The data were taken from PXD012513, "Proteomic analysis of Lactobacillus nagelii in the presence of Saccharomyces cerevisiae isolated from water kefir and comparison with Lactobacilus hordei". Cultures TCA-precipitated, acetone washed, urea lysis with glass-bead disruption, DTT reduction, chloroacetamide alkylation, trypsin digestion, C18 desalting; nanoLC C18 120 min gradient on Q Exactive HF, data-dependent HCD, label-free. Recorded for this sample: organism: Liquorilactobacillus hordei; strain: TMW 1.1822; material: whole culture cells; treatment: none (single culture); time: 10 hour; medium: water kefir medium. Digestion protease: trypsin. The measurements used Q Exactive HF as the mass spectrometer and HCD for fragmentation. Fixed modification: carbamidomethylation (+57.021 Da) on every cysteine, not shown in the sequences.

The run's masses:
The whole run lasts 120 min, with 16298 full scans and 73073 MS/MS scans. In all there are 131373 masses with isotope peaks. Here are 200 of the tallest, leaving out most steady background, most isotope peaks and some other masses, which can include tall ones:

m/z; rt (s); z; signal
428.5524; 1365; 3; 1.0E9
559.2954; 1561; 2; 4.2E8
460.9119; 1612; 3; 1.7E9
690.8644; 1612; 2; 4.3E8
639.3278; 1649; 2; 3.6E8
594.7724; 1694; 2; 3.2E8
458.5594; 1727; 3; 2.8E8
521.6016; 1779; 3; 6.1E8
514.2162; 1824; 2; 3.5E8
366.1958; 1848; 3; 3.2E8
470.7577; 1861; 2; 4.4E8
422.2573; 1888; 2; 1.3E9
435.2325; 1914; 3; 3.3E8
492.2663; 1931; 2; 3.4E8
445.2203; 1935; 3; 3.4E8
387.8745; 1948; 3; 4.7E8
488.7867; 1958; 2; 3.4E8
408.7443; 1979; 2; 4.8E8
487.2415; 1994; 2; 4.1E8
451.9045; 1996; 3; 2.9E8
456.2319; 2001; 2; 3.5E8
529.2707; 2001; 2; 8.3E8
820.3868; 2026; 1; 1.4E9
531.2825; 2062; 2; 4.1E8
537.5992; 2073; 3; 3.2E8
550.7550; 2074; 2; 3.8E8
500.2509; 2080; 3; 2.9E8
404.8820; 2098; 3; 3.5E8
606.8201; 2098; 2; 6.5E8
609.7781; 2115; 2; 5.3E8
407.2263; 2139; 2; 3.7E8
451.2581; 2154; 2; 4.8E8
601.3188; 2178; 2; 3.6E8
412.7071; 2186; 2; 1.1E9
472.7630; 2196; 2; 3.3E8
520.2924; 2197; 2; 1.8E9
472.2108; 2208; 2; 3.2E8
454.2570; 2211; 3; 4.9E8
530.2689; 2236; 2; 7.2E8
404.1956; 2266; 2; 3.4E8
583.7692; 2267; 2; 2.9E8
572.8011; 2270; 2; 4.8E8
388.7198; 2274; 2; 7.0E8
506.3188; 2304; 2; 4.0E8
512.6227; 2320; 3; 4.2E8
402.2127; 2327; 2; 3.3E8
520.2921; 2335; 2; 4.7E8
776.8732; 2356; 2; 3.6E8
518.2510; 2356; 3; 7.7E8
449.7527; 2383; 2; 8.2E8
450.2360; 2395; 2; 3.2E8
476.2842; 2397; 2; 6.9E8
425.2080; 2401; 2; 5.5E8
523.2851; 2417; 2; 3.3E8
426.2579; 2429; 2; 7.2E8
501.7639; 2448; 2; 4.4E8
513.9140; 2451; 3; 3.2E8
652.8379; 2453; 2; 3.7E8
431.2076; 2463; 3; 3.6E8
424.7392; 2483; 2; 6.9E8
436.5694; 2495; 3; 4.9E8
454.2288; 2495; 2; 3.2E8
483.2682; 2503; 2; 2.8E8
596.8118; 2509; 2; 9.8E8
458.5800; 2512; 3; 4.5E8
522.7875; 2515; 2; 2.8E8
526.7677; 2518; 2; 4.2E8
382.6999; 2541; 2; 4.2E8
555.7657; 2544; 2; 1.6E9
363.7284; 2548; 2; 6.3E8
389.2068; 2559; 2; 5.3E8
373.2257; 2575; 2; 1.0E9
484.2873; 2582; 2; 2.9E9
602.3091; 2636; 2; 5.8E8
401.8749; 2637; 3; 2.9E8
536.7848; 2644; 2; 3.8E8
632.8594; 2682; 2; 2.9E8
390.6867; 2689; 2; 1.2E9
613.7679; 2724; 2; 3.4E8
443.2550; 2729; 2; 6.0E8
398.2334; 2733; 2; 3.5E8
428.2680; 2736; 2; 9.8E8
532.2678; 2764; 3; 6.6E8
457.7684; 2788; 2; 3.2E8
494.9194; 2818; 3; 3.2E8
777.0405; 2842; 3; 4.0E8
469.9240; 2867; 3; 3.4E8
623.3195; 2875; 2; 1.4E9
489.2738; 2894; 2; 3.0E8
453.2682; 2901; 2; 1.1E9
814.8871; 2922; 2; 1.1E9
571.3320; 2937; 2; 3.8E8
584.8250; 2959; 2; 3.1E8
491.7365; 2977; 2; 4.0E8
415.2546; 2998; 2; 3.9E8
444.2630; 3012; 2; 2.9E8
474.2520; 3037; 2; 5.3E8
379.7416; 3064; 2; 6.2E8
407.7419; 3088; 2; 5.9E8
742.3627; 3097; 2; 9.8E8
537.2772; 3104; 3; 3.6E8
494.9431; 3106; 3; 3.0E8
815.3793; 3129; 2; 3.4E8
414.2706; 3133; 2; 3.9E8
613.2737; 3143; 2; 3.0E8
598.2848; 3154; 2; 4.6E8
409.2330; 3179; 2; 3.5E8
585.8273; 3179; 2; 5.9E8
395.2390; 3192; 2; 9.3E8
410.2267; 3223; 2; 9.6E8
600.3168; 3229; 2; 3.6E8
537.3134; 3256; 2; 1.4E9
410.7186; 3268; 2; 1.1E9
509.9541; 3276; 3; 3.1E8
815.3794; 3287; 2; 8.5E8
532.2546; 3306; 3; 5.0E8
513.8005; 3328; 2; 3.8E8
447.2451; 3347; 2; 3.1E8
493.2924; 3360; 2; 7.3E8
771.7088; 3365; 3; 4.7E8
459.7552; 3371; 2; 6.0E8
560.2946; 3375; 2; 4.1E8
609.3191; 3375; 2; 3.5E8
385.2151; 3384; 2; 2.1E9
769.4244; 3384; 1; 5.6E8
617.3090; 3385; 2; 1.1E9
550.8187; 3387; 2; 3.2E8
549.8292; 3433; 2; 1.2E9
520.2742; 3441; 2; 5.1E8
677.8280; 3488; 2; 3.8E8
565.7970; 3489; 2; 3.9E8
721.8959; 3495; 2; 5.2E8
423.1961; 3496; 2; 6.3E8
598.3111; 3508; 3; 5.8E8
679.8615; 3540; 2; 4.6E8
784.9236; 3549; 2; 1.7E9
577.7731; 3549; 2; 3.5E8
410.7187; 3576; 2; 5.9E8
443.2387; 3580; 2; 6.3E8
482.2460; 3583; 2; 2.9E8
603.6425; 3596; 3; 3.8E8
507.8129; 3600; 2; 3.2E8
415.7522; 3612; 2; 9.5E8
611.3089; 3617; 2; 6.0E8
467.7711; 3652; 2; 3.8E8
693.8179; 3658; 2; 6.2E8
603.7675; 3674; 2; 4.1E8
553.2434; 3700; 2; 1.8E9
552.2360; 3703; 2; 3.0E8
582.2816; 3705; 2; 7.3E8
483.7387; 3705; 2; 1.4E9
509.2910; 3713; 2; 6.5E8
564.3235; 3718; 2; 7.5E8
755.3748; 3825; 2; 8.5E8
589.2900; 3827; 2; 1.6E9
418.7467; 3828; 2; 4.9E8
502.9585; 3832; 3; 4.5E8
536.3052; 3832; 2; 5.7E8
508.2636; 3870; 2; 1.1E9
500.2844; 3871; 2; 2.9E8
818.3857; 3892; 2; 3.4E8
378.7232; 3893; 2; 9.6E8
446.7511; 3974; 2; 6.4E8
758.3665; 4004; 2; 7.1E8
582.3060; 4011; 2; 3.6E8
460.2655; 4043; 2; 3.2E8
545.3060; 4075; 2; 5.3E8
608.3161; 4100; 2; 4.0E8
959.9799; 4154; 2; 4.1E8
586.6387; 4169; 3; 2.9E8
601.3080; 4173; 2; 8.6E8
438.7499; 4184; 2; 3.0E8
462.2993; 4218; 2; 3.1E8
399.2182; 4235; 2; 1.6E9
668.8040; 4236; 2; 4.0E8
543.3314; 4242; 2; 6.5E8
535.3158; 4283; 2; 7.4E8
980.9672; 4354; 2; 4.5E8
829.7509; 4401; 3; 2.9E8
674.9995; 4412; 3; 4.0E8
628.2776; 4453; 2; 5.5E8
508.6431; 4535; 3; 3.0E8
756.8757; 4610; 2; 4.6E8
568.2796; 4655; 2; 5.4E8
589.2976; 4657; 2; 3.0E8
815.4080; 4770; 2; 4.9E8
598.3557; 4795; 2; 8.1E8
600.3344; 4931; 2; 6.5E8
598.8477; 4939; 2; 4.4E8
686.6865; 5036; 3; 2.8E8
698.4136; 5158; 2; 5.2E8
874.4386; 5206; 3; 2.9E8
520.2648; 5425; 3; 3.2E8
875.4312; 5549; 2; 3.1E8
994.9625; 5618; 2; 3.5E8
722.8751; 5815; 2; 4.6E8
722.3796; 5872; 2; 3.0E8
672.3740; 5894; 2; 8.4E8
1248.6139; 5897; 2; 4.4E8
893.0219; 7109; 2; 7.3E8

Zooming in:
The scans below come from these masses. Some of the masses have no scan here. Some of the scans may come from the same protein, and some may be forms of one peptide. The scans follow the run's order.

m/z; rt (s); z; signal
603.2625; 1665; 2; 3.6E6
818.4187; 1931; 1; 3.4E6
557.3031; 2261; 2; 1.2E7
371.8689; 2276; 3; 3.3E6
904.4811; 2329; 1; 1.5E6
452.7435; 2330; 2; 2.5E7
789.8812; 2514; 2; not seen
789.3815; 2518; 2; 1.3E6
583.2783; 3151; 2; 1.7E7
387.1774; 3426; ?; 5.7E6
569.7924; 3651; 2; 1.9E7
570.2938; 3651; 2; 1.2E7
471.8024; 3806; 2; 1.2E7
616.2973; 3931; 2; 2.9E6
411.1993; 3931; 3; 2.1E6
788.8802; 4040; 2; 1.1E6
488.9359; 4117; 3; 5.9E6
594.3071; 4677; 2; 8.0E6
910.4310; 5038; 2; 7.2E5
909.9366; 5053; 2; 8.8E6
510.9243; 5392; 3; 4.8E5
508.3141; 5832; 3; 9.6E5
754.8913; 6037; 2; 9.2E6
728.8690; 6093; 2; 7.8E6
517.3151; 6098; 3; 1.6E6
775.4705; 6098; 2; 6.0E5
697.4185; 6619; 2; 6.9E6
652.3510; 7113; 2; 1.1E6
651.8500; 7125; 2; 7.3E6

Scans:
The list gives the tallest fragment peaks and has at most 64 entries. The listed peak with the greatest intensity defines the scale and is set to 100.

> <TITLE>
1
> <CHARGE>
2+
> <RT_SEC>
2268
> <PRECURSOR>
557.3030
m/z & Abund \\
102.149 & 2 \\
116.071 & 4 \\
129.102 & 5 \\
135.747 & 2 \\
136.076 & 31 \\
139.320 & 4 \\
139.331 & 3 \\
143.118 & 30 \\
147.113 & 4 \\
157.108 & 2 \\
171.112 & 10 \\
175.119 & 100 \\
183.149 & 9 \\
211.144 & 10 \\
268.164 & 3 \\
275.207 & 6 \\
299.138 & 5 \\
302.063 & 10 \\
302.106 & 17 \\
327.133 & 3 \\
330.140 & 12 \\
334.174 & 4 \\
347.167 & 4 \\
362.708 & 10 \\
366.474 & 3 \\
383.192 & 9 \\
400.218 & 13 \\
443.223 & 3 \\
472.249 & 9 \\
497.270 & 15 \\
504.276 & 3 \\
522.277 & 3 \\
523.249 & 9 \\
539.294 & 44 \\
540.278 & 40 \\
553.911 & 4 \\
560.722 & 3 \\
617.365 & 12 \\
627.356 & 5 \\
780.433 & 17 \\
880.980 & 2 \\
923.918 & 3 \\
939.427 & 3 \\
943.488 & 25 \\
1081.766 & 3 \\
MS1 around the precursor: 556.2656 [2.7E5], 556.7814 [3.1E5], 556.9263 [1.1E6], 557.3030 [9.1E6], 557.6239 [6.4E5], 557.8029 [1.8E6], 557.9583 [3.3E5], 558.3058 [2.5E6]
What each peak is: 147.113 is y1 +K, 275.207 is y2 +K, 504.276 is y4 +ND, 617.365 is y5 +L, 780.433 is y6 +Y, 943.488 is y7 +Y, 472.249 is y7++, 171.112 is b2 +AV, 334.174 is b3 +Y, 129.102 is y1-H2O, 143.118 is a2, 136.076 is Y immonium
Peptide call: AVYYLNDKK - confident, 99%

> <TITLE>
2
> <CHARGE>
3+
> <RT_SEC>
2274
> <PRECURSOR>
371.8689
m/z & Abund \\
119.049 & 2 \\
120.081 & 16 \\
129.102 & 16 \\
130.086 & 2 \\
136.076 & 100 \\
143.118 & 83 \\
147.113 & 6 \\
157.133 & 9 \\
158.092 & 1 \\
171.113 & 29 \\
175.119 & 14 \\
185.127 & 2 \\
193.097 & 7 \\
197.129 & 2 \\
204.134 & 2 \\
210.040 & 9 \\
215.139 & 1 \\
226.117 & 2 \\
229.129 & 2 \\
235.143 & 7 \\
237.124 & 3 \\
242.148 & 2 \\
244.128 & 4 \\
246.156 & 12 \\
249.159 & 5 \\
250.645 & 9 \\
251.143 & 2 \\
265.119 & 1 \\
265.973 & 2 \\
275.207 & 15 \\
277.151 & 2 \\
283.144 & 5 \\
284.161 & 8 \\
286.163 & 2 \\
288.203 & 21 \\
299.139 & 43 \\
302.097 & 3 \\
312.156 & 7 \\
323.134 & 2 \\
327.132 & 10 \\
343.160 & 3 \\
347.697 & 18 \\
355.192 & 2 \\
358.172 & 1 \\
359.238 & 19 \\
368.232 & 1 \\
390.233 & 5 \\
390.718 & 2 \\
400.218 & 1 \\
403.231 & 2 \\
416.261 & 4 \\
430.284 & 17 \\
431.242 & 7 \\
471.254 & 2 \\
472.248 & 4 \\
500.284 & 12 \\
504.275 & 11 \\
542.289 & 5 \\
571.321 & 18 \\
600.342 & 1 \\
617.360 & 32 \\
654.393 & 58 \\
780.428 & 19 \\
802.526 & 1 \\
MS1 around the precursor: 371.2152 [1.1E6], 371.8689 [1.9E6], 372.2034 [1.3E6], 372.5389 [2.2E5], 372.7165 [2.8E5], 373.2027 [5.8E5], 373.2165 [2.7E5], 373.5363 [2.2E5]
The same neutral mass as scan 1, in a different charge state and at about the same time. Shared peaks include scan 1's b2, y1, y2, y4, y5, y6 and y7++.
What each peak is: 147.113 is y1 +K, 275.207 is y2 +K, 390.233 is y3 +D, 504.275 is y4 +N, 617.360 is y5 +L, 780.428 is y6 +Y, 390.718 is y6++, 472.248 is y7++ +Y, 171.113 is b2 +AV, 129.102 is y1-H2O, 130.086 is y1-NH3, 244.128 is y4-NH3++, 600.342 is y5-NH3, 143.118 is a2, 299.139 is YY-CO internal, 327.132 is YY internal, 343.160 is LND internal, 358.172 is NDK internal, 471.254 is LNDK internal, 136.076 is Y immonium
Peptide call: AVYYLNDKK - confident, 99%

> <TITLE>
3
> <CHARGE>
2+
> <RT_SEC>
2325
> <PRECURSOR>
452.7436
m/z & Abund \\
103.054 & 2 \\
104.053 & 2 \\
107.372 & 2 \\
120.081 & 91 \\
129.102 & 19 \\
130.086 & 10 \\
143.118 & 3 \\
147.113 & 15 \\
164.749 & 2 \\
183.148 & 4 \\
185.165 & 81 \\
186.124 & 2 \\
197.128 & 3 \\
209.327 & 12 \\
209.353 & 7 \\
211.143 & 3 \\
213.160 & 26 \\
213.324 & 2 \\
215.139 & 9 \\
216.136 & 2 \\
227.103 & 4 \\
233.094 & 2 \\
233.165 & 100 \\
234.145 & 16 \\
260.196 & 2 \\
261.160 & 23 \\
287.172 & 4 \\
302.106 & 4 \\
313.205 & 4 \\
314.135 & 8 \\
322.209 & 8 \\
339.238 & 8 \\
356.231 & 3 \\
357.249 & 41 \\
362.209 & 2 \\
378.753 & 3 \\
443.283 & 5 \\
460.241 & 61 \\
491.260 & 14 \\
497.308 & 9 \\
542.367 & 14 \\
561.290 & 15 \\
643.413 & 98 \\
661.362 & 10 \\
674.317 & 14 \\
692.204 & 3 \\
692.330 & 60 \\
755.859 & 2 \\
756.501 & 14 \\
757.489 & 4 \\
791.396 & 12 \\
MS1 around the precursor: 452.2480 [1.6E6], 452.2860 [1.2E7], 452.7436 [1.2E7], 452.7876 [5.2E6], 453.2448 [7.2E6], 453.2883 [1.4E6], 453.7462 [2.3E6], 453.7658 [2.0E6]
What each peak is: 147.113 is y1 +K, 234.145 is y2 +S, 460.241 is y4 +PE, 561.290 is y5 +T, 692.330 is y6 +M, 791.396 is y7 +V, 213.160 is b2 +LV, 129.102 is y1-H2O, 130.086 is y1-NH3, 216.136 is y2-H2O, 674.317 is y6-H2O, 185.165 is a2, 314.135 is PES internal, 104.053 is M immonium
Peptide call: LVMTPESK - confident, 99%
Looks chimeric with: FLTGKPIK, 2+, precursor 452.29. Ions: 260.196 is y2, 261.160 is b2, 357.249 is y3, 362.209 is b3, 542.367 is y5, 643.413 is y6, 756.501 is y7

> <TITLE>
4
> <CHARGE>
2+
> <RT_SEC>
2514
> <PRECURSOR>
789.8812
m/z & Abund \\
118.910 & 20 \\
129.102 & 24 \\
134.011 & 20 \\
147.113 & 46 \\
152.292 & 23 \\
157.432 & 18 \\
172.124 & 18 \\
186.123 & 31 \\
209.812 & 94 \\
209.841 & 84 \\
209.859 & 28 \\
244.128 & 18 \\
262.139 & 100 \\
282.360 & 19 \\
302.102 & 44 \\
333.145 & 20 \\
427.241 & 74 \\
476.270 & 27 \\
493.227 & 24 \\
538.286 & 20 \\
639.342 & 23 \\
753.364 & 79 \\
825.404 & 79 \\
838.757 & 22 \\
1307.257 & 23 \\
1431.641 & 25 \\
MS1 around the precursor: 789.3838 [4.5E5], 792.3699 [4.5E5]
What each peak is: 147.113 is y1 +K, 262.139 is y2 +D, 476.270 is y4 +TL, 639.342 is y5 +Y, 825.404 is y7 +GE, 427.241 is b4, 753.364 is b7 +PND, 1431.641 is b13, 129.102 is y1-H2O, 244.128 is y2-H2O, 493.227 is YTLD internal
Peptide call: GNRVPNDGEYTLDK isolated at M+1 - probable, 90%

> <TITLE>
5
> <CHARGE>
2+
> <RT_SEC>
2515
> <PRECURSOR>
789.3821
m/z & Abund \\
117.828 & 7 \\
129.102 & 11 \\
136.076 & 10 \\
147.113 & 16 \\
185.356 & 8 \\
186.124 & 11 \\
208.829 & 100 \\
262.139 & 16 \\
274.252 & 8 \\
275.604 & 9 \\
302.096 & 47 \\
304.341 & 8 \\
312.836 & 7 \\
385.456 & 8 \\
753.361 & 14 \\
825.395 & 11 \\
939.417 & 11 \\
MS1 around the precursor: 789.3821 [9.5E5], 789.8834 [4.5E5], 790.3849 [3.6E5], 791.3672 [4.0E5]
What each peak is: 147.113 is y1 +K, 262.139 is y2 +D, 825.395 is y7, 753.361 is b7, 939.417 is b9 +GE, 129.102 is y1-H2O, 302.096 is DGE internal, 136.076 is Y immonium
Peptide call: GNRVPNDGEYTLDK - probable, 90%

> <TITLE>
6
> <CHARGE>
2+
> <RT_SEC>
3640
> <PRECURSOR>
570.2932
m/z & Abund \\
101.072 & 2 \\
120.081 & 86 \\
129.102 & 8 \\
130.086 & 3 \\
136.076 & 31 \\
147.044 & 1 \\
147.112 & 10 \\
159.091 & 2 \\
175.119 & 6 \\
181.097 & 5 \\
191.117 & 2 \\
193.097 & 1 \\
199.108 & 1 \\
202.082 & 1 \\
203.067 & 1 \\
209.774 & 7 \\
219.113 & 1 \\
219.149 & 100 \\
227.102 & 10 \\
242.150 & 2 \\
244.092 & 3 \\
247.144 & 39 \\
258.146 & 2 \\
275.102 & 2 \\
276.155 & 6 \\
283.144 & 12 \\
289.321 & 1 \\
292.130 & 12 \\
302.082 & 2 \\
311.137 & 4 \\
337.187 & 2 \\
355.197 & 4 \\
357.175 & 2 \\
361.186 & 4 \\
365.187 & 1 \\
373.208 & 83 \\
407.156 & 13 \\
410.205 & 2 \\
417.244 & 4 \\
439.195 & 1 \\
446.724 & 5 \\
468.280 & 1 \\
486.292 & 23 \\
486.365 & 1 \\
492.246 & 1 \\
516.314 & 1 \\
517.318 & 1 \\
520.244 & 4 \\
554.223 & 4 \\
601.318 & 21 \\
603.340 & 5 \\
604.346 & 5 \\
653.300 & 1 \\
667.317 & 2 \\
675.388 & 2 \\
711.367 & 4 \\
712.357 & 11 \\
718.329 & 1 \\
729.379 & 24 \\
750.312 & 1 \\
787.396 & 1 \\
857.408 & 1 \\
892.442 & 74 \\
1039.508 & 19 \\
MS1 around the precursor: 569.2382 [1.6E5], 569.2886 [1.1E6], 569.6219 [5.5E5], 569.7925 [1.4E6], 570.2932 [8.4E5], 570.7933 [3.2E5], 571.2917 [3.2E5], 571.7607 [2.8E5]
What each peak is: 147.112 is y1 +K, 276.155 is y2 +E, 373.208 is y3 +P, 486.292 is y4 +L, 601.318 is y5 +D, 729.379 is y6 +Q, 892.442 is y7 +Y, 446.724 is y7++, 1039.508 is y8 +F, 247.144 is b2 +VF, 410.205 is b3 +Y, 129.102 is y1-H2O, 130.086 is y1-NH3, 258.146 is y2-H2O, 355.197 is y3-H2O, 468.280 is y4-H2O, 711.367 is y6-H2O, 712.357 is y6-NH3, 219.149 is a2, 199.108 is PE-CO internal, 227.102 is PE internal, 244.092 is QD internal, 283.144 is FY-CO internal, 292.130 is YQ internal, 311.137 is FY internal, 357.175 is QDL internal, 407.156 is YQD internal, 439.195 is FYQ internal, 554.223 is FYQD internal, 101.072 is Q immonium, 120.081 is F immonium, 136.076 is Y immonium
Peptide call: VFYQDLPEK isolated at M+1 - confident, 99%

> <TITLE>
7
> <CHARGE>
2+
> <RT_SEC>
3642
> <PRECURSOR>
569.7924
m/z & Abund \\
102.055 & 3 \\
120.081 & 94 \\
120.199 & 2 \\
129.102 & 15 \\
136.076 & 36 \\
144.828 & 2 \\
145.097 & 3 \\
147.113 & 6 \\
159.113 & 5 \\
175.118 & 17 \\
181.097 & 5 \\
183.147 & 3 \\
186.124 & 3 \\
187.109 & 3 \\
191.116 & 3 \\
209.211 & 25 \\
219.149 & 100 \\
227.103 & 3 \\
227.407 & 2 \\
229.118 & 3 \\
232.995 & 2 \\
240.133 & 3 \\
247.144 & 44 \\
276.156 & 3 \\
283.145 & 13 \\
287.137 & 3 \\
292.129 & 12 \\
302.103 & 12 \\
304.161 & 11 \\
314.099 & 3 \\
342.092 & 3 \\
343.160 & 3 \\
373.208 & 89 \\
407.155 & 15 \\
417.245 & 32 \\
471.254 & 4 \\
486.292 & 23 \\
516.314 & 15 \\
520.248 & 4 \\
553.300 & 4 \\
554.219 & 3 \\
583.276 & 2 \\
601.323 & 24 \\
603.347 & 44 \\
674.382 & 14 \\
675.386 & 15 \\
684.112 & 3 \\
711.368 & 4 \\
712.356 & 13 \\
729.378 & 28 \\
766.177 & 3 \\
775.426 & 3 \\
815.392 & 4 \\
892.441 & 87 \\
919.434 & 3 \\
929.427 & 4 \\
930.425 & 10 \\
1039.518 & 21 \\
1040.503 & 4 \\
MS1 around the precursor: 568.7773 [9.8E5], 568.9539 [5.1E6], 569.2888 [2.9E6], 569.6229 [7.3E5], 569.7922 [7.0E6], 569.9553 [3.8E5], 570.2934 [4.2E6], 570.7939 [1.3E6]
What each peak is: 147.113 is y1 +K, 276.156 is y2 +E, 373.208 is y3 +P, 486.292 is y4 +L, 601.323 is y5 +D, 729.378 is y6 +Q, 892.441 is y7 +Y, 1039.518 is y8 +F, 247.144 is b2 +VF, 129.102 is y1-H2O, 711.368 is y6-H2O, 712.356 is y6-NH3, 219.149 is a2, 227.103 is PE internal, 229.118 is DL internal, 292.129 is YQ internal, 407.155 is YQD internal, 102.055 is E immonium, 120.081 is F immonium, 136.076 is Y immonium
Peptide call: VFYQDLPEK - confident, 99%
Looks chimeric with: KVENVEDDTASVLER, 3+, precursor 568.62. Ions: 175.118 is y1, 304.161 is y2, 417.245 is y3, 471.254 is b4, 516.314 is y4, 603.347 is y5, 674.382 is y6, 775.426 is y7, 929.427 is b8

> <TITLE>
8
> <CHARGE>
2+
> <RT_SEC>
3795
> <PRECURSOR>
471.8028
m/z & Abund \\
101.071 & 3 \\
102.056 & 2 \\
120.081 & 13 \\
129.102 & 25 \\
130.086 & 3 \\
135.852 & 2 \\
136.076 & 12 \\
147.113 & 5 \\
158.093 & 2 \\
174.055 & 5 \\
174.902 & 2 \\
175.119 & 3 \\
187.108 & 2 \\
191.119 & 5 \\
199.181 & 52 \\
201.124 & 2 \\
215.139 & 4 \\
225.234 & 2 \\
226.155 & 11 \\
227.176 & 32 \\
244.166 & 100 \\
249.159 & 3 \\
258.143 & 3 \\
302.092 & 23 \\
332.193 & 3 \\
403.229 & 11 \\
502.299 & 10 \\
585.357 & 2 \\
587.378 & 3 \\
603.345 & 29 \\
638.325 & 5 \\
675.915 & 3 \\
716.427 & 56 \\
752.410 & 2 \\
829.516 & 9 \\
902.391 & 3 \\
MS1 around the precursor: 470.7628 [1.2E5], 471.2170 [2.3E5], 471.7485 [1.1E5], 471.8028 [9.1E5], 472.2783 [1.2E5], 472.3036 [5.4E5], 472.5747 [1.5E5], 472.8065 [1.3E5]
What each peak is: 147.113 is y1 +K, 332.193 is y3 +GQ, 403.229 is y4 +A, 502.299 is y5 +V, 603.345 is y6 +T, 716.427 is y7 +L, 829.516 is y8 +L, 227.176 is b2 +LL, 129.102 is y1-H2O, 130.086 is y1-NH3, 258.143 is y2-NH3, 199.181 is a2, 201.124 is TV internal, 215.139 is LT internal, 101.071 is Q immonium
Peptide call: LLLTVAGQK - confident, 99%

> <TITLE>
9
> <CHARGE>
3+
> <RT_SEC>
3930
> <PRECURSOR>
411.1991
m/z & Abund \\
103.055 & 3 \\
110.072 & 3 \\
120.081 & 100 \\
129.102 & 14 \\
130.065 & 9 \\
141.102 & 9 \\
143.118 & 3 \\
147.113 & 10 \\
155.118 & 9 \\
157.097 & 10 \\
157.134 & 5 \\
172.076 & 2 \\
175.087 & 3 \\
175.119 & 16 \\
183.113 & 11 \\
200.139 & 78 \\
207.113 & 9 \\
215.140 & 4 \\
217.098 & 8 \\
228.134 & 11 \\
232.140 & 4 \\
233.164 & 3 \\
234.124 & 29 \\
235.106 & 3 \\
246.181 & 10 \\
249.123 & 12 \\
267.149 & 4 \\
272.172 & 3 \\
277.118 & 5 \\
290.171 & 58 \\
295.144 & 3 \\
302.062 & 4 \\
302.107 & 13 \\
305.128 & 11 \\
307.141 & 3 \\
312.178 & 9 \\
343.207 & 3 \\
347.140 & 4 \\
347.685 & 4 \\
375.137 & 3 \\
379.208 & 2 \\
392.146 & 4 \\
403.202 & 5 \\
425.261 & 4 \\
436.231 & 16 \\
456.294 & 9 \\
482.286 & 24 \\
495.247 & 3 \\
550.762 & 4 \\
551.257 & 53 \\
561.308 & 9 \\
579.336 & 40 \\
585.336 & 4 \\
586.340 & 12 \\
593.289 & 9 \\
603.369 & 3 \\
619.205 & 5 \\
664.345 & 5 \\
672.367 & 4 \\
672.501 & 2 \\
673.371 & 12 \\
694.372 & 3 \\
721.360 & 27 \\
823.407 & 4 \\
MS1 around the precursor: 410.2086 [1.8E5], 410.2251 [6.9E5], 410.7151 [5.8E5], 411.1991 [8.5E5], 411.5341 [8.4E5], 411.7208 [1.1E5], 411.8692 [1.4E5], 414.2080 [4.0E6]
What each peak is: 175.119 is y1 +R, 312.178 is y2 +H, 425.261 is y3 +L, 482.286 is y4 +G, 579.336 is y5 +P, 290.171 is y5++, 347.685 is y6++ +D, 823.407 is y7 +E, 403.202 is y7-H2O++, 550.762 is y9-NH3++, 234.124 is a2, 392.146 is FED internal, 110.072 is H immonium, 120.081 is F immonium
Peptide call: NFFEDPGLHR - confident, 99%

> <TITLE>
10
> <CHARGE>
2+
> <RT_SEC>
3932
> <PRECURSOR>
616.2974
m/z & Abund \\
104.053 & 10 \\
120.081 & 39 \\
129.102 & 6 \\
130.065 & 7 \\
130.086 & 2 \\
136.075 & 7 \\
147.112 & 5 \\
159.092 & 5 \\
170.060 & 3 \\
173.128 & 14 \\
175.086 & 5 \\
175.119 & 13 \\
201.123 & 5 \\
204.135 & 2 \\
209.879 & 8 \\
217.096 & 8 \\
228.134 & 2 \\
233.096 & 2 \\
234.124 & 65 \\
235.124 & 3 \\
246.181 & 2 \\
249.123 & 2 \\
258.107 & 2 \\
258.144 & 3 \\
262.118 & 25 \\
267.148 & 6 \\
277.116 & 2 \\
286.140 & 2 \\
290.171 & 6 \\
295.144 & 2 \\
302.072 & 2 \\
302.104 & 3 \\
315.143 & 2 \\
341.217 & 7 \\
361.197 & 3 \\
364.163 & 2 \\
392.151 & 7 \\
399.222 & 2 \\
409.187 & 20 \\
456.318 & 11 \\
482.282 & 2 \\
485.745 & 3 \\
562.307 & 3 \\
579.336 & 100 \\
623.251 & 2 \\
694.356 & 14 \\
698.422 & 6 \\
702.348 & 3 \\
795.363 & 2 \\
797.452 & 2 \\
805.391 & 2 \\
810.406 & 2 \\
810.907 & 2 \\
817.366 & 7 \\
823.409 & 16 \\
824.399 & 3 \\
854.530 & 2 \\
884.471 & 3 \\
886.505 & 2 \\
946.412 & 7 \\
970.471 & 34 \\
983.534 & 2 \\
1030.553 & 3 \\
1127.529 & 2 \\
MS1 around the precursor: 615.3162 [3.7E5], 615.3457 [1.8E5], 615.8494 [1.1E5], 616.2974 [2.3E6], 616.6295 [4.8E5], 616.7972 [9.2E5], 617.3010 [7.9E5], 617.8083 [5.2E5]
The same neutral mass as scan 9, at another charge and at about the same time. The peaks in common include scan 9's y1, y4, y5, y5++ and y7.
What each peak is: 175.119 is y1 +R, 482.282 is y4 +GLH, 579.336 is y5 +P, 290.171 is y5++, 694.356 is y6 +D, 823.409 is y7 +E, 970.471 is y8 +F, 485.745 is y8++, 262.118 is b2 +NF, 409.187 is b3 +F, 562.307 is y5-NH3, 805.391 is y7-H2O, 234.124 is a2, 249.123 is FE-CO internal, 267.148 is FF-CO internal, 277.116 is FE internal, 295.144 is FF internal, 120.081 is F immonium
Peptide call: NFFEDPGLHR - confident, 99%

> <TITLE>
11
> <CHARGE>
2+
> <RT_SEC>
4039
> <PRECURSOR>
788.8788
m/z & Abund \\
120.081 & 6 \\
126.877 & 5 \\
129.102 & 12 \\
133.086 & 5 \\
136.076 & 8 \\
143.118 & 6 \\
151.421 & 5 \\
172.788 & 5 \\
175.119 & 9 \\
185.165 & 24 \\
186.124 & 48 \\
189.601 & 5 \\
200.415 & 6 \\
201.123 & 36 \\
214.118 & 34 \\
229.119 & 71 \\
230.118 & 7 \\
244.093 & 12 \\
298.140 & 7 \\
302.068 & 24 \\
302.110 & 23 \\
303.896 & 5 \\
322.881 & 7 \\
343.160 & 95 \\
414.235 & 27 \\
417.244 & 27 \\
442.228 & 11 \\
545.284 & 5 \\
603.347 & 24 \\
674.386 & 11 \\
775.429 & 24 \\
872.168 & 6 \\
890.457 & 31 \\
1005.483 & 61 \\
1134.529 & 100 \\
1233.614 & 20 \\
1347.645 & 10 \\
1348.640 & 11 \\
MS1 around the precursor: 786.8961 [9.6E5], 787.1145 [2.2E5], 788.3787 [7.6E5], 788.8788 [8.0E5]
What each peak is: none
Peptide call: none found

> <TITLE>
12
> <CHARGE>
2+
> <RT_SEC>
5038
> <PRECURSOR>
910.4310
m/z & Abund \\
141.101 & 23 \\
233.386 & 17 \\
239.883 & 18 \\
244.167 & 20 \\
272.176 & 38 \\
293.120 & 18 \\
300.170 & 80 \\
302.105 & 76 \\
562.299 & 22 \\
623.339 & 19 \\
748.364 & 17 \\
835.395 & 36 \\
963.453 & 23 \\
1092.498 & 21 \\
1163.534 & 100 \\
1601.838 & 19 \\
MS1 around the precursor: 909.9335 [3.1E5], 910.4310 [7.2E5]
What each peak is: 244.167 is y2 +PK, 562.299 is y5 +FGN, 748.364 is y7 +AD, 835.395 is y8 +S, 963.453 is y9 +Q, 1092.498 is y10 +E, 1163.534 is y11 +A, 300.170 is b2 +LW, 272.176 is a2
Peptide call: LWEN[+0.9840]LAEQSADFGNPK - possible, 60%; alternatively LWENLAEQSADFGNPK isolated at M+1 - unlikely, 25%
The extra dalton could be deamidation or an isotope peak.

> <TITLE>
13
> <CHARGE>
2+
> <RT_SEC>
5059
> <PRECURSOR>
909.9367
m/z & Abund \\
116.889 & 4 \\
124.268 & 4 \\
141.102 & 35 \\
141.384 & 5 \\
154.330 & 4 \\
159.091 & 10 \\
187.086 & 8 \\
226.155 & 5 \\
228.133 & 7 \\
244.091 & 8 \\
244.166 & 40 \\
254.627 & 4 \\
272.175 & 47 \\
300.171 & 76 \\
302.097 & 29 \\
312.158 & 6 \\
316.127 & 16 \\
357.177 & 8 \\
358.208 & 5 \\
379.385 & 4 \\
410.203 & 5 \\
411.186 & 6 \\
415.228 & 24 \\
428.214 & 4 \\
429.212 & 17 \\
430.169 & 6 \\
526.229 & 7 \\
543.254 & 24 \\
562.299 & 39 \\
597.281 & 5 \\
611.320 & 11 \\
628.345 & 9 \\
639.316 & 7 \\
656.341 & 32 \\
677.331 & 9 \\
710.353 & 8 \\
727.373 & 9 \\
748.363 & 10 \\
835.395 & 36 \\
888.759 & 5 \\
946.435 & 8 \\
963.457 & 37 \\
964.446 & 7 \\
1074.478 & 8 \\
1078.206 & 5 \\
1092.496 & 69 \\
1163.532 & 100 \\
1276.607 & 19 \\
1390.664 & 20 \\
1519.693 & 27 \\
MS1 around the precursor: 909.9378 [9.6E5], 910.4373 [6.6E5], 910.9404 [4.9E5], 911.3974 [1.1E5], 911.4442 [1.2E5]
What each peak is: 244.166 is y2 +PK, 358.208 is y3 +N, 415.228 is y4 +G, 562.299 is y5 +F, 677.331 is y6 +D, 748.363 is y7 +A, 835.395 is y8 +S, 963.457 is y9 +Q, 1092.496 is y10 +E, 1163.532 is y11 +A, 1276.607 is y12 +L, 1390.664 is y13 +N, 1519.693 is y14 +E, 300.171 is b2 +LW, 429.212 is b3 +E, 543.254 is b4 +N, 656.341 is b5 +L, 727.373 is b6 +A, 226.155 is y2-H2O, 946.435 is y9-NH3, 1074.478 is y10-H2O, 526.229 is b4-NH3, 639.316 is b5-NH3, 710.353 is b6-NH3, 272.175 is a2, 628.345 is a5, 228.133 is NL internal, 244.091 is EN internal, 316.127 is WE internal, 357.177 is ENL internal, 428.214 is ENLA internal, 430.169 is WEN internal, 159.091 is W immonium
Peptide call: LWENLAEQSADFGNPK - confident, 99%

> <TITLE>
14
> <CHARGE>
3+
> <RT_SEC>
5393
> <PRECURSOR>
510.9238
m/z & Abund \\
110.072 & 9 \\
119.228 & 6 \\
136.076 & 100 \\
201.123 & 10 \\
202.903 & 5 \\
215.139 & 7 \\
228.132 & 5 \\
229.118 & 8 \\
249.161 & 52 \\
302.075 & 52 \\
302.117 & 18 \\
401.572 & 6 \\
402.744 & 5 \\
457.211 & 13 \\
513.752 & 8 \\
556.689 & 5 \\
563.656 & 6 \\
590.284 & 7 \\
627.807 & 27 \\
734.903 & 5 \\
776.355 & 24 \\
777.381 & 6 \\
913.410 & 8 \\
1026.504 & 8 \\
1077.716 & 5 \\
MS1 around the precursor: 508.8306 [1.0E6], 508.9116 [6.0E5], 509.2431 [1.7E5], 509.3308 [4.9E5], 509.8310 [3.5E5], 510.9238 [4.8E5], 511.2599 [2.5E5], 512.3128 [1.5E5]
What each peak is: 776.355 is y6, 913.410 is y7 +H, 457.211 is y7++, 1026.504 is y8 +I, 513.752 is y8++, 627.807 is y10++ +DI, 249.161 is a2, 201.123 is ID-CO internal, 229.118 is ID internal, 110.072 is H immonium, 136.076 is Y immonium
Peptide call: YIDIIHWADQEK - probable, 90%

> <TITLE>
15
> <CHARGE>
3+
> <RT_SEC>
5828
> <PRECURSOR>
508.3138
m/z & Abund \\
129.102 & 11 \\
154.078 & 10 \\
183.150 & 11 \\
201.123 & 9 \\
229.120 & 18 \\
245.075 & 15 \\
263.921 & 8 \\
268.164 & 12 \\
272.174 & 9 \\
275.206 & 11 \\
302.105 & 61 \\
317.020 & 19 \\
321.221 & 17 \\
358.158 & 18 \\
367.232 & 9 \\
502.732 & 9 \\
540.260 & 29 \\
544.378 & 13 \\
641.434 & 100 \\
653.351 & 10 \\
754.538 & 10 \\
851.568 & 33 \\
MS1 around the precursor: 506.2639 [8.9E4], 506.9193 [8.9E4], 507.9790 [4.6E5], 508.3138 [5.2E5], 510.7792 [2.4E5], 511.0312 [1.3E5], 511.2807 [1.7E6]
What each peak is: 275.206 is y2 +KK, 544.378 is y5 +GLV, 641.434 is y6 +P, 321.221 is y6++, 851.568 is y8 +PI, 229.120 is b2 +LD, 358.158 is b3 +E, 129.102 is y1-H2O, 540.260 is b5-H2O, 653.351 is b6-H2O, 201.123 is a2, 245.075 is DE internal, 268.164 is IPG internal, 367.232 is PGLV internal
Peptide call: LDEISLPIPGLVKK isolated at M+1 - probable, 90%

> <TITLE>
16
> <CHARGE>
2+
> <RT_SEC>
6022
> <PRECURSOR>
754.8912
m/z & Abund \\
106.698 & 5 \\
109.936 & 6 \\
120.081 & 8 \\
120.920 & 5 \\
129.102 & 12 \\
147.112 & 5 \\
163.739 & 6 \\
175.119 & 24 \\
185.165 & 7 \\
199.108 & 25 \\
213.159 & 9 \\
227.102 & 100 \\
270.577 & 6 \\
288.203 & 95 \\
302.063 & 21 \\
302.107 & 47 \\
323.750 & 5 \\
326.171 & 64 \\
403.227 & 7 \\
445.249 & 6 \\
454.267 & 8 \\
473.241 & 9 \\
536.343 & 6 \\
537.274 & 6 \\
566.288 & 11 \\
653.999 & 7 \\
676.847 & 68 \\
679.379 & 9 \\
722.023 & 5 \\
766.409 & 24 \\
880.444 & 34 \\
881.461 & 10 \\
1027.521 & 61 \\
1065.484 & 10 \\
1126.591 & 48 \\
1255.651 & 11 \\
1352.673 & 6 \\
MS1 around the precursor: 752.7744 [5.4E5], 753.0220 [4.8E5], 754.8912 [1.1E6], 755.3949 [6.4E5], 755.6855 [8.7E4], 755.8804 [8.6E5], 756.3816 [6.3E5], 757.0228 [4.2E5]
What each peak is: 175.119 is y1 +R, 288.203 is y2 +I, 403.227 is y3 +D, 566.288 is y4 +Y, 679.379 is y5 +I, 766.409 is y6 +S, 880.444 is y7 +N, 1027.521 is y8 +F, 1126.591 is y9 +V, 1352.673 is y11 +PE, 676.847 is y11++, 129.102 is a2, 199.108 is PE-CO internal, 227.102 is PE internal, 326.171 is VPE internal, 473.241 is PEVF internal, 120.081 is F immonium
Peptide call: GVPEVFNSIYDIR - confident, 99%

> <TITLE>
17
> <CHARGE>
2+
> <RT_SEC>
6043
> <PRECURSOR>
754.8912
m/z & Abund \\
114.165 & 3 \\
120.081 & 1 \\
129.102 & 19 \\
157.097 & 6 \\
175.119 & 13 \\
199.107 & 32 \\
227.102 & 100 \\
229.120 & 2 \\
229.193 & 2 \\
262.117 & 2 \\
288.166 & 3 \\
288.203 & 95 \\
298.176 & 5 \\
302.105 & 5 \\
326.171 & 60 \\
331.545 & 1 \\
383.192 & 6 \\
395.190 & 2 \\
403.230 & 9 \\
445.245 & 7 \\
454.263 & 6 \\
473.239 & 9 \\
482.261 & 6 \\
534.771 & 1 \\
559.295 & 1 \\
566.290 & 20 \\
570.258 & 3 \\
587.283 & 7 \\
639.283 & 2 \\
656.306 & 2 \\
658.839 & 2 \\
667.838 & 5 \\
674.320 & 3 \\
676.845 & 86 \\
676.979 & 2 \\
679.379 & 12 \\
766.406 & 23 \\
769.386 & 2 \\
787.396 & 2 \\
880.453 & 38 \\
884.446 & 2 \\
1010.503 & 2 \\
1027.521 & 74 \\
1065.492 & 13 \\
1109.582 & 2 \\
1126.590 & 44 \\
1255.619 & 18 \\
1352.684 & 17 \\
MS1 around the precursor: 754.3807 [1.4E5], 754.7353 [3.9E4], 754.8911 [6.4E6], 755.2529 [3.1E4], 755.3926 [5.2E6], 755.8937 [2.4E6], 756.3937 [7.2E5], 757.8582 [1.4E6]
The same precursor as scan 16 and at about the same time. Recurring here: that scan's y4, y5, y6, y7, y8, y9, y11 and y11++.
What each peak is: 175.119 is y1 +R, 288.203 is y2 +I, 403.230 is y3 +D, 566.290 is y4 +Y, 679.379 is y5 +I, 766.406 is y6 +S, 880.453 is y7 +N, 1027.521 is y8 +F, 1126.590 is y9 +V, 1352.684 is y11 +PE, 676.845 is y11++, 157.097 is b2 +GV, 383.192 is b4 +PE, 482.261 is b5 +V, 1010.503 is y8-NH3, 667.838 is y11-H2O++, 129.102 is a2, 454.263 is a5, 199.107 is PE-CO internal, 227.102 is PE internal, 229.120 is EV internal, 262.117 is FN internal, 326.171 is VPE internal, 473.239 is PEVF internal, 587.283 is PEVFN internal, 120.081 is F immonium
Peptide call: GVPEVFNSIYDIR - confident, 99%

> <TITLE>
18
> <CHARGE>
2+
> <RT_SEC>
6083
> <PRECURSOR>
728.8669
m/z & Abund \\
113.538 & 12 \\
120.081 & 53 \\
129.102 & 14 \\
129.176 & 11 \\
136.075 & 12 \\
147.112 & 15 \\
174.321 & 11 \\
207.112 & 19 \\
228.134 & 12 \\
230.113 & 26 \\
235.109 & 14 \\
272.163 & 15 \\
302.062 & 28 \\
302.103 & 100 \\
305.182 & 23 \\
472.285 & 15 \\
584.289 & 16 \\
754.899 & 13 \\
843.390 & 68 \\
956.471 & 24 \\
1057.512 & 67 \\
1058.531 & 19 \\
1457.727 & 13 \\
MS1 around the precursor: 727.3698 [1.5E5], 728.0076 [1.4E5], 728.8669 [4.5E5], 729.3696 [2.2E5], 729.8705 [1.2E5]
What each peak is: 147.112 is y1 +K, 305.182 is y3 +SA, 843.390 is y7, 956.471 is y8 +I, 1057.512 is y9 +T, 272.163 is b3 +LGT, 129.102 is y1-H2O, 584.289 is y10-H2O++, 207.112 is FS-CO internal, 230.113 is TQ internal, 235.109 is FS internal, 120.081 is F immonium
Peptide call: LGTQTIEDFFSAK - confident, 99%

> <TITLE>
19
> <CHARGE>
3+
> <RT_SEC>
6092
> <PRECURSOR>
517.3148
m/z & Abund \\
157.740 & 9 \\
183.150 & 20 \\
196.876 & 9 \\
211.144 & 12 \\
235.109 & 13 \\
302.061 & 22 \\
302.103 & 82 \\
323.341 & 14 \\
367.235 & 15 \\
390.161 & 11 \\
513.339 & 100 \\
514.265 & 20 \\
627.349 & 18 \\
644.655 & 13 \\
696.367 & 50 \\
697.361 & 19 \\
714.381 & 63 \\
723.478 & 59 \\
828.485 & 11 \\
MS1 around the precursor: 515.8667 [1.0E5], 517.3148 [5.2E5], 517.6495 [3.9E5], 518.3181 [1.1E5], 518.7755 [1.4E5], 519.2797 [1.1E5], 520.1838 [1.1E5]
What each peak is: 513.339 is y5, 723.478 is y7 +PI, 514.265 is b4, 627.349 is b5 +I, 714.381 is b6 +S, 696.367 is b6-H2O, 697.361 is b6-NH3, 183.150 is LP-CO internal, 211.144 is LP internal, 367.235 is PGLV internal
Peptide call: RLDEISLPIPGLVK - probable, 90%

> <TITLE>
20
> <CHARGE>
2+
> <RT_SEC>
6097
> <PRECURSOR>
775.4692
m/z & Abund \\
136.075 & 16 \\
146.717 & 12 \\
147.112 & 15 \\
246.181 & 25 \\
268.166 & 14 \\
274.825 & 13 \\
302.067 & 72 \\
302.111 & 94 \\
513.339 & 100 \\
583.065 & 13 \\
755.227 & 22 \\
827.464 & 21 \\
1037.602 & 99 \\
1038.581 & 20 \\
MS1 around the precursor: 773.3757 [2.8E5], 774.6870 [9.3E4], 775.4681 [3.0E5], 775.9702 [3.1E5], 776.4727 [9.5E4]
What each peak is: 147.112 is y1 +K, 246.181 is y2 +V, 513.339 is y5 +PGL, 827.464 is b7, 1037.602 is b9 +PI, 268.166 is IPG internal
Peptide call: RLDEISLPIPGLVK - probable, 90%

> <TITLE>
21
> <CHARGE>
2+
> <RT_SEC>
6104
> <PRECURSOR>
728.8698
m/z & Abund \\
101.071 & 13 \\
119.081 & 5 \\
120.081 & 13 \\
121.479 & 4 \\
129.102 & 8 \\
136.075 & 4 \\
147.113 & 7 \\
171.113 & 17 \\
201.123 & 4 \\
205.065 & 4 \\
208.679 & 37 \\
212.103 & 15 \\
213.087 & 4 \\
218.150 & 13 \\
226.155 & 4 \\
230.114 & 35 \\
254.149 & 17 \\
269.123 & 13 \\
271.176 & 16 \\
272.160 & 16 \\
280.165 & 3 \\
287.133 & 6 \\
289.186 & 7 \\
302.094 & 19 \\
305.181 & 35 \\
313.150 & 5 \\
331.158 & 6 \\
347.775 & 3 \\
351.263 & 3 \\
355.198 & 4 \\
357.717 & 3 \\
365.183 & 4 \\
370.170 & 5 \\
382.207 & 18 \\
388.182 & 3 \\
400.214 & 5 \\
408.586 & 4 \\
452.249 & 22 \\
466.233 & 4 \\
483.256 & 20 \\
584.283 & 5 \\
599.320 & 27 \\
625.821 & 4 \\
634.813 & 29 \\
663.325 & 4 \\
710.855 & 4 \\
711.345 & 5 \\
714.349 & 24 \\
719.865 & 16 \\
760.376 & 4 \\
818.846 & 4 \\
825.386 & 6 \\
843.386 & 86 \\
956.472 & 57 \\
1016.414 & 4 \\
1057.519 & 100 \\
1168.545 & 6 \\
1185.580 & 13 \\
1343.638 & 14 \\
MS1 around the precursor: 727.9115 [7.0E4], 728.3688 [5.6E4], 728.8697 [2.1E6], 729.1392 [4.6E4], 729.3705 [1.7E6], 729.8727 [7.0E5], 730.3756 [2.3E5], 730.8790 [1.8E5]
Same precursor as scan 18 and at about the same time. Shared peaks include that scan's b3, y1, y3, y7, y8 and y9.
What each peak is: 147.113 is y1 +K, 218.150 is y2 +A, 305.181 is y3 +S, 452.249 is y4 +F, 599.320 is y5 +F, 714.349 is y6 +D, 843.386 is y7 +E, 956.472 is y8 +I, 1057.519 is y9 +T, 1185.580 is y10 +Q, 1343.638 is y12 +GT, 171.113 is b2 +LG, 272.160 is b3 +T, 400.214 is b4 +Q, 129.102 is y1-H2O, 201.123 is y2-NH3, 825.386 is y7-H2O, 1168.545 is y10-NH3, 584.283 is y10-H2O++, 634.813 is y11-H2O++, 663.325 is y12-H2O++, 254.149 is b3-H2O, 382.207 is b4-H2O, 483.256 is b5-H2O, 719.865 is p-H2O++, 212.103 is TQ-H2O internal, 230.114 is TQ internal, 269.123 is GTQ-H2O internal, 287.133 is GTQ internal, 313.150 is TQT-H2O internal, 331.158 is TQT internal, 388.182 is GTQT internal, 101.071 is Q immonium, 120.081 is F immonium
Peptide call: LGTQTIEDFFSAK - confident, 99%

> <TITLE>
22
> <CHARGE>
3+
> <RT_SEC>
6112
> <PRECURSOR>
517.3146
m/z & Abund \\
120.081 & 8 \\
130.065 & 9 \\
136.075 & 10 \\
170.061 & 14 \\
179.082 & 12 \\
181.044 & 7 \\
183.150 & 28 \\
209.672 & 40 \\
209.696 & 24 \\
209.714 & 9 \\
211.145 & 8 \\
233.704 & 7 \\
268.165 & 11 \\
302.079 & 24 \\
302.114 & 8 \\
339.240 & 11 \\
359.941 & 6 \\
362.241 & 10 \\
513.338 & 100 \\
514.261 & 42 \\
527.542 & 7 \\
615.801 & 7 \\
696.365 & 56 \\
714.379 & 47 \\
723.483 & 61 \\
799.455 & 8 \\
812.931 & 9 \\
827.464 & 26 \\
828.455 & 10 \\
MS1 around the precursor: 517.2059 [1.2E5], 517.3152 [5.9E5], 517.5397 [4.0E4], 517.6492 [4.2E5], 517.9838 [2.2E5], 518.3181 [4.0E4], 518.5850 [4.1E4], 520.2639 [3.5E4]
The same precursor as scan 19 and at about the same time. Recurring here: scan 19's b4, b6, y5 and y7.
What each peak is: 513.338 is y5, 723.483 is y7 +PI, 362.241 is y7++, 514.261 is b4, 714.379 is b6 +IS, 827.464 is b7 +L, 696.365 is b6-H2O, 183.150 is LP-CO internal, 211.145 is LP internal, 268.165 is IPG internal
Peptide call: RLDEISLPIPGLVK - probable, 90%

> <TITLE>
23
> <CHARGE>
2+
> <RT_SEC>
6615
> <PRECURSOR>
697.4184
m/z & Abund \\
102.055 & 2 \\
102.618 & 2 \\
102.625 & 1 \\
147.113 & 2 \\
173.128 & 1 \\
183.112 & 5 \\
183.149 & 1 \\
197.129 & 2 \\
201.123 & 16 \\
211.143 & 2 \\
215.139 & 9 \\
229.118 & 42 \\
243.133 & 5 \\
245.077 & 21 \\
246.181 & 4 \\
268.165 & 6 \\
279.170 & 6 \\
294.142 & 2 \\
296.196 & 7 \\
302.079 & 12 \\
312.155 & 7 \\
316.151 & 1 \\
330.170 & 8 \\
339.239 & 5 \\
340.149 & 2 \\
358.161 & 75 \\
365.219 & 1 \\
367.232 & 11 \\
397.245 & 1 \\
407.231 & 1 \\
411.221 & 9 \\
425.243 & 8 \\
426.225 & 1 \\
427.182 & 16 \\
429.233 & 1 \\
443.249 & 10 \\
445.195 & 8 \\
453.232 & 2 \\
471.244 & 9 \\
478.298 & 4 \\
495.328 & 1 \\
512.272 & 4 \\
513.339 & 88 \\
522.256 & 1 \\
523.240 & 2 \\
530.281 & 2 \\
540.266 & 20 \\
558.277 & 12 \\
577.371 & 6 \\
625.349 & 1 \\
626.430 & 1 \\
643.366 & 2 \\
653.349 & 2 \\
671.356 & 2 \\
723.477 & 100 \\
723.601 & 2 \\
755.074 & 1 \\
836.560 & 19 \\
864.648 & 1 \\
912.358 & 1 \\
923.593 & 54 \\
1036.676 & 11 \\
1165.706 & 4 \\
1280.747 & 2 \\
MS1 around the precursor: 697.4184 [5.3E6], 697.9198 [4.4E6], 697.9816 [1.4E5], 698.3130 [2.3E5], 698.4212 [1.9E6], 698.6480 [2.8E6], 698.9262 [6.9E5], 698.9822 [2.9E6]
Against scan 22, this peptide measures about 156.10 Da lighter. The peaks in common include that scan's y5 and y7. Shifted by that mass: that scan's b4 to 358.161 (b3 here), b6 to 558.277 (b5 here), b7 to 671.356 (b6 here).
What each peak is: 147.113 is y1 +K, 246.181 is y2 +V, 513.339 is y5 +PGL, 723.477 is y7 +PI, 836.560 is y8 +L, 923.593 is y9 +S, 1036.676 is y10 +I, 1280.747 is y12 +DE, 229.118 is b2 +LD, 358.161 is b3 +E, 471.244 is b4 +I, 558.277 is b5 +S, 671.356 is b6 +L, 340.149 is b3-H2O, 453.232 is b4-H2O, 540.266 is b5-H2O, 653.349 is b6-H2O, 201.123 is a2, 330.170 is a3, 443.249 is a4, 530.281 is a5, 643.366 is a6, 183.149 is LP-CO internal, 211.143 is LP internal, 215.139 is EI-CO internal, 243.133 is EI internal, 245.077 is DE internal, 268.165 is IPG internal, 365.219 is PIPG internal, 367.232 is PGLV internal, 445.195 is DEIS internal, 577.371 is PIPGLV internal, 102.055 is E immonium
Peptide call: LDEISLPIPGLVK - confident, 99%

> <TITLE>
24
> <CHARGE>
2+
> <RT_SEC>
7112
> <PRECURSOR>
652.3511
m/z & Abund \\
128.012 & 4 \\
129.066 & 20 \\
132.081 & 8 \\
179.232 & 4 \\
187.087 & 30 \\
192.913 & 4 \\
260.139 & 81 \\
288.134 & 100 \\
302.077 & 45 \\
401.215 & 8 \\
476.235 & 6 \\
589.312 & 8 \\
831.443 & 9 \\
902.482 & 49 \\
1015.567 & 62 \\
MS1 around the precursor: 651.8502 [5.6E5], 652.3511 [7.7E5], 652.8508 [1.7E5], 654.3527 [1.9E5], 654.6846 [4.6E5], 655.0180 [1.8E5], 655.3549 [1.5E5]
What each peak is: 476.235 is y4, 831.443 is y7 +ELL, 902.482 is y8 +A, 1015.567 is y9 +L, 288.134 is b2 +TW, 401.215 is b3 +L, 260.139 is a2
Peptide call: TWLAELLEEAK isolated at M+1 - confident, 99%

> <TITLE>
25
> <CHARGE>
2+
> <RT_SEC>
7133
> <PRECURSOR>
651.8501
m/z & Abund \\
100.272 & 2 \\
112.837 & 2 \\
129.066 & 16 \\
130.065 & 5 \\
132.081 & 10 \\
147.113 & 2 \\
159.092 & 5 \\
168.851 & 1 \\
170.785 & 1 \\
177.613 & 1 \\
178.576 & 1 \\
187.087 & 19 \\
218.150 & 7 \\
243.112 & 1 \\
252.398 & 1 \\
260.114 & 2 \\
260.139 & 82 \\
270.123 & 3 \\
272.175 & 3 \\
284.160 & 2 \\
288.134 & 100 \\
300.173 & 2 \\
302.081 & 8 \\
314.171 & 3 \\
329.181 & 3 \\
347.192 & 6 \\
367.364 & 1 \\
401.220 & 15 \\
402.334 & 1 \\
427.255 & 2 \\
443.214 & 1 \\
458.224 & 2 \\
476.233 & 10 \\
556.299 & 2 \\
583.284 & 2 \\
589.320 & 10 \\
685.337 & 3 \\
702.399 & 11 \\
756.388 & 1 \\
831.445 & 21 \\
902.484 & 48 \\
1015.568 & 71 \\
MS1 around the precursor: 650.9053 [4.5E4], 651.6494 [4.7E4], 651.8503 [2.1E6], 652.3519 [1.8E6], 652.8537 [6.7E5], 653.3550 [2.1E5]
What each peak is: 147.113 is y1 +K, 218.150 is y2 +A, 347.192 is y3 +E, 476.233 is y4 +E, 589.320 is y5 +L, 702.399 is y6 +L, 831.445 is y7 +E, 902.484 is y8 +A, 1015.568 is y9 +L, 288.134 is b2 +TW, 401.220 is b3 +L, 329.181 is y3-H2O, 458.224 is y4-H2O, 270.123 is b2-H2O, 583.284 is b5-H2O, 260.139 is a2, 272.175 is WL-CO internal, 300.173 is WL internal, 314.171 is LAE internal, 427.255 is LAEL internal, 443.214 is LEEA internal, 159.092 is W immonium
Peptide call: TWLAELLEEAK - confident, 99%

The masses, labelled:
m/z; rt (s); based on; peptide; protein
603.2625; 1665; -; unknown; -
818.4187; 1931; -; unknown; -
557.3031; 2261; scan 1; AVYYLNDKK; Oleate hydratase (A0A3Q8CAQ5)
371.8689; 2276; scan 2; AVYYLNDKK; Oleate hydratase (A0A3Q8CAQ5)
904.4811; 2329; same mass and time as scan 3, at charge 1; LVMTPESK; Oleate hydratase (A0A3Q8CAQ5)
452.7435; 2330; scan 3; LVMTPESK; Oleate hydratase (A0A3Q8CAQ5)
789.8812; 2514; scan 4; GNRVPNDGEYTLDK isolated at M+1; Oleate hydratase (A0A3Q8CAQ5)
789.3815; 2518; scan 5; GNRVPNDGEYTLDK; Oleate hydratase (A0A3Q8CAQ5)
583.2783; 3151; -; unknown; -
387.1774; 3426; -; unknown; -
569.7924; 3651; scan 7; VFYQDLPEK; Oleate hydratase (A0A3Q8CAQ5)
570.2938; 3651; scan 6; VFYQDLPEK isolated at M+1; Oleate hydratase (A0A3Q8CAQ5)
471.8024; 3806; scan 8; LLLTVAGQK; Oleate hydratase (A0A3Q8CAQ5)
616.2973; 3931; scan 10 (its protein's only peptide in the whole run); NFFEDPGLHR; Uracil permease (A0A3Q8C935) (rests on one peptide)
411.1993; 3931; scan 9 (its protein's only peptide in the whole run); NFFEDPGLHR; Uracil permease (A0A3Q8C935) (rests on one peptide)
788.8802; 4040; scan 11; unknown; -
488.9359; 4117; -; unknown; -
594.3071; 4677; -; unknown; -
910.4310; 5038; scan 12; LWEN[+0.9840]LAEQSADFGNPK (uncertain); Oleate hydratase (A0A3Q8CAQ5)
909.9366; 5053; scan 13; LWENLAEQSADFGNPK; Oleate hydratase (A0A3Q8CAQ5)
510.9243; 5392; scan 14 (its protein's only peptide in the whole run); YIDIIHWADQEK; Uroporphyrinogen decarboxylase (URO-D) domain-containing protein (A0A3Q8CE29) (rests on one peptide)
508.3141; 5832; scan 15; LDEISLPIPGLVKK isolated at M+1; Oleate hydratase (A0A3Q8CAQ5)
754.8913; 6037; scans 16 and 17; GVPEVFNSIYDIR; Oleate hydratase (A0A3Q8CAQ5)
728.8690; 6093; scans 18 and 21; LGTQTIEDFFSAK; Oleate hydratase (A0A3Q8CAQ5)
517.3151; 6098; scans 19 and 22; RLDEISLPIPGLVK; Oleate hydratase (A0A3Q8CAQ5)
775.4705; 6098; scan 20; RLDEISLPIPGLVK; Oleate hydratase (A0A3Q8CAQ5)
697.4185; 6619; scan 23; LDEISLPIPGLVK; Oleate hydratase (A0A3Q8CAQ5)
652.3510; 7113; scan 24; TWLAELLEEAK isolated at M+1; Oleate hydratase (A0A3Q8CAQ5)
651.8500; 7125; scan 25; TWLAELLEEAK; Oleate hydratase (A0A3Q8CAQ5)

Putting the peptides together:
- Scans 1, 2, 3, 4, 5, 6, 7, 8, 12, 13, 15, 16, 17, 18, 19, 20, 21, 22, 23, 24 and 25: 12 peptides of Oleate hydratase (BSQ49_10480, A0A3Q8CAQ5, Liquorilactobacillus hordei). These scans cover residues 131-144, 152-172, 266-274, 317-341, 529-541, 546-569 and 578-588 of its 590 residues.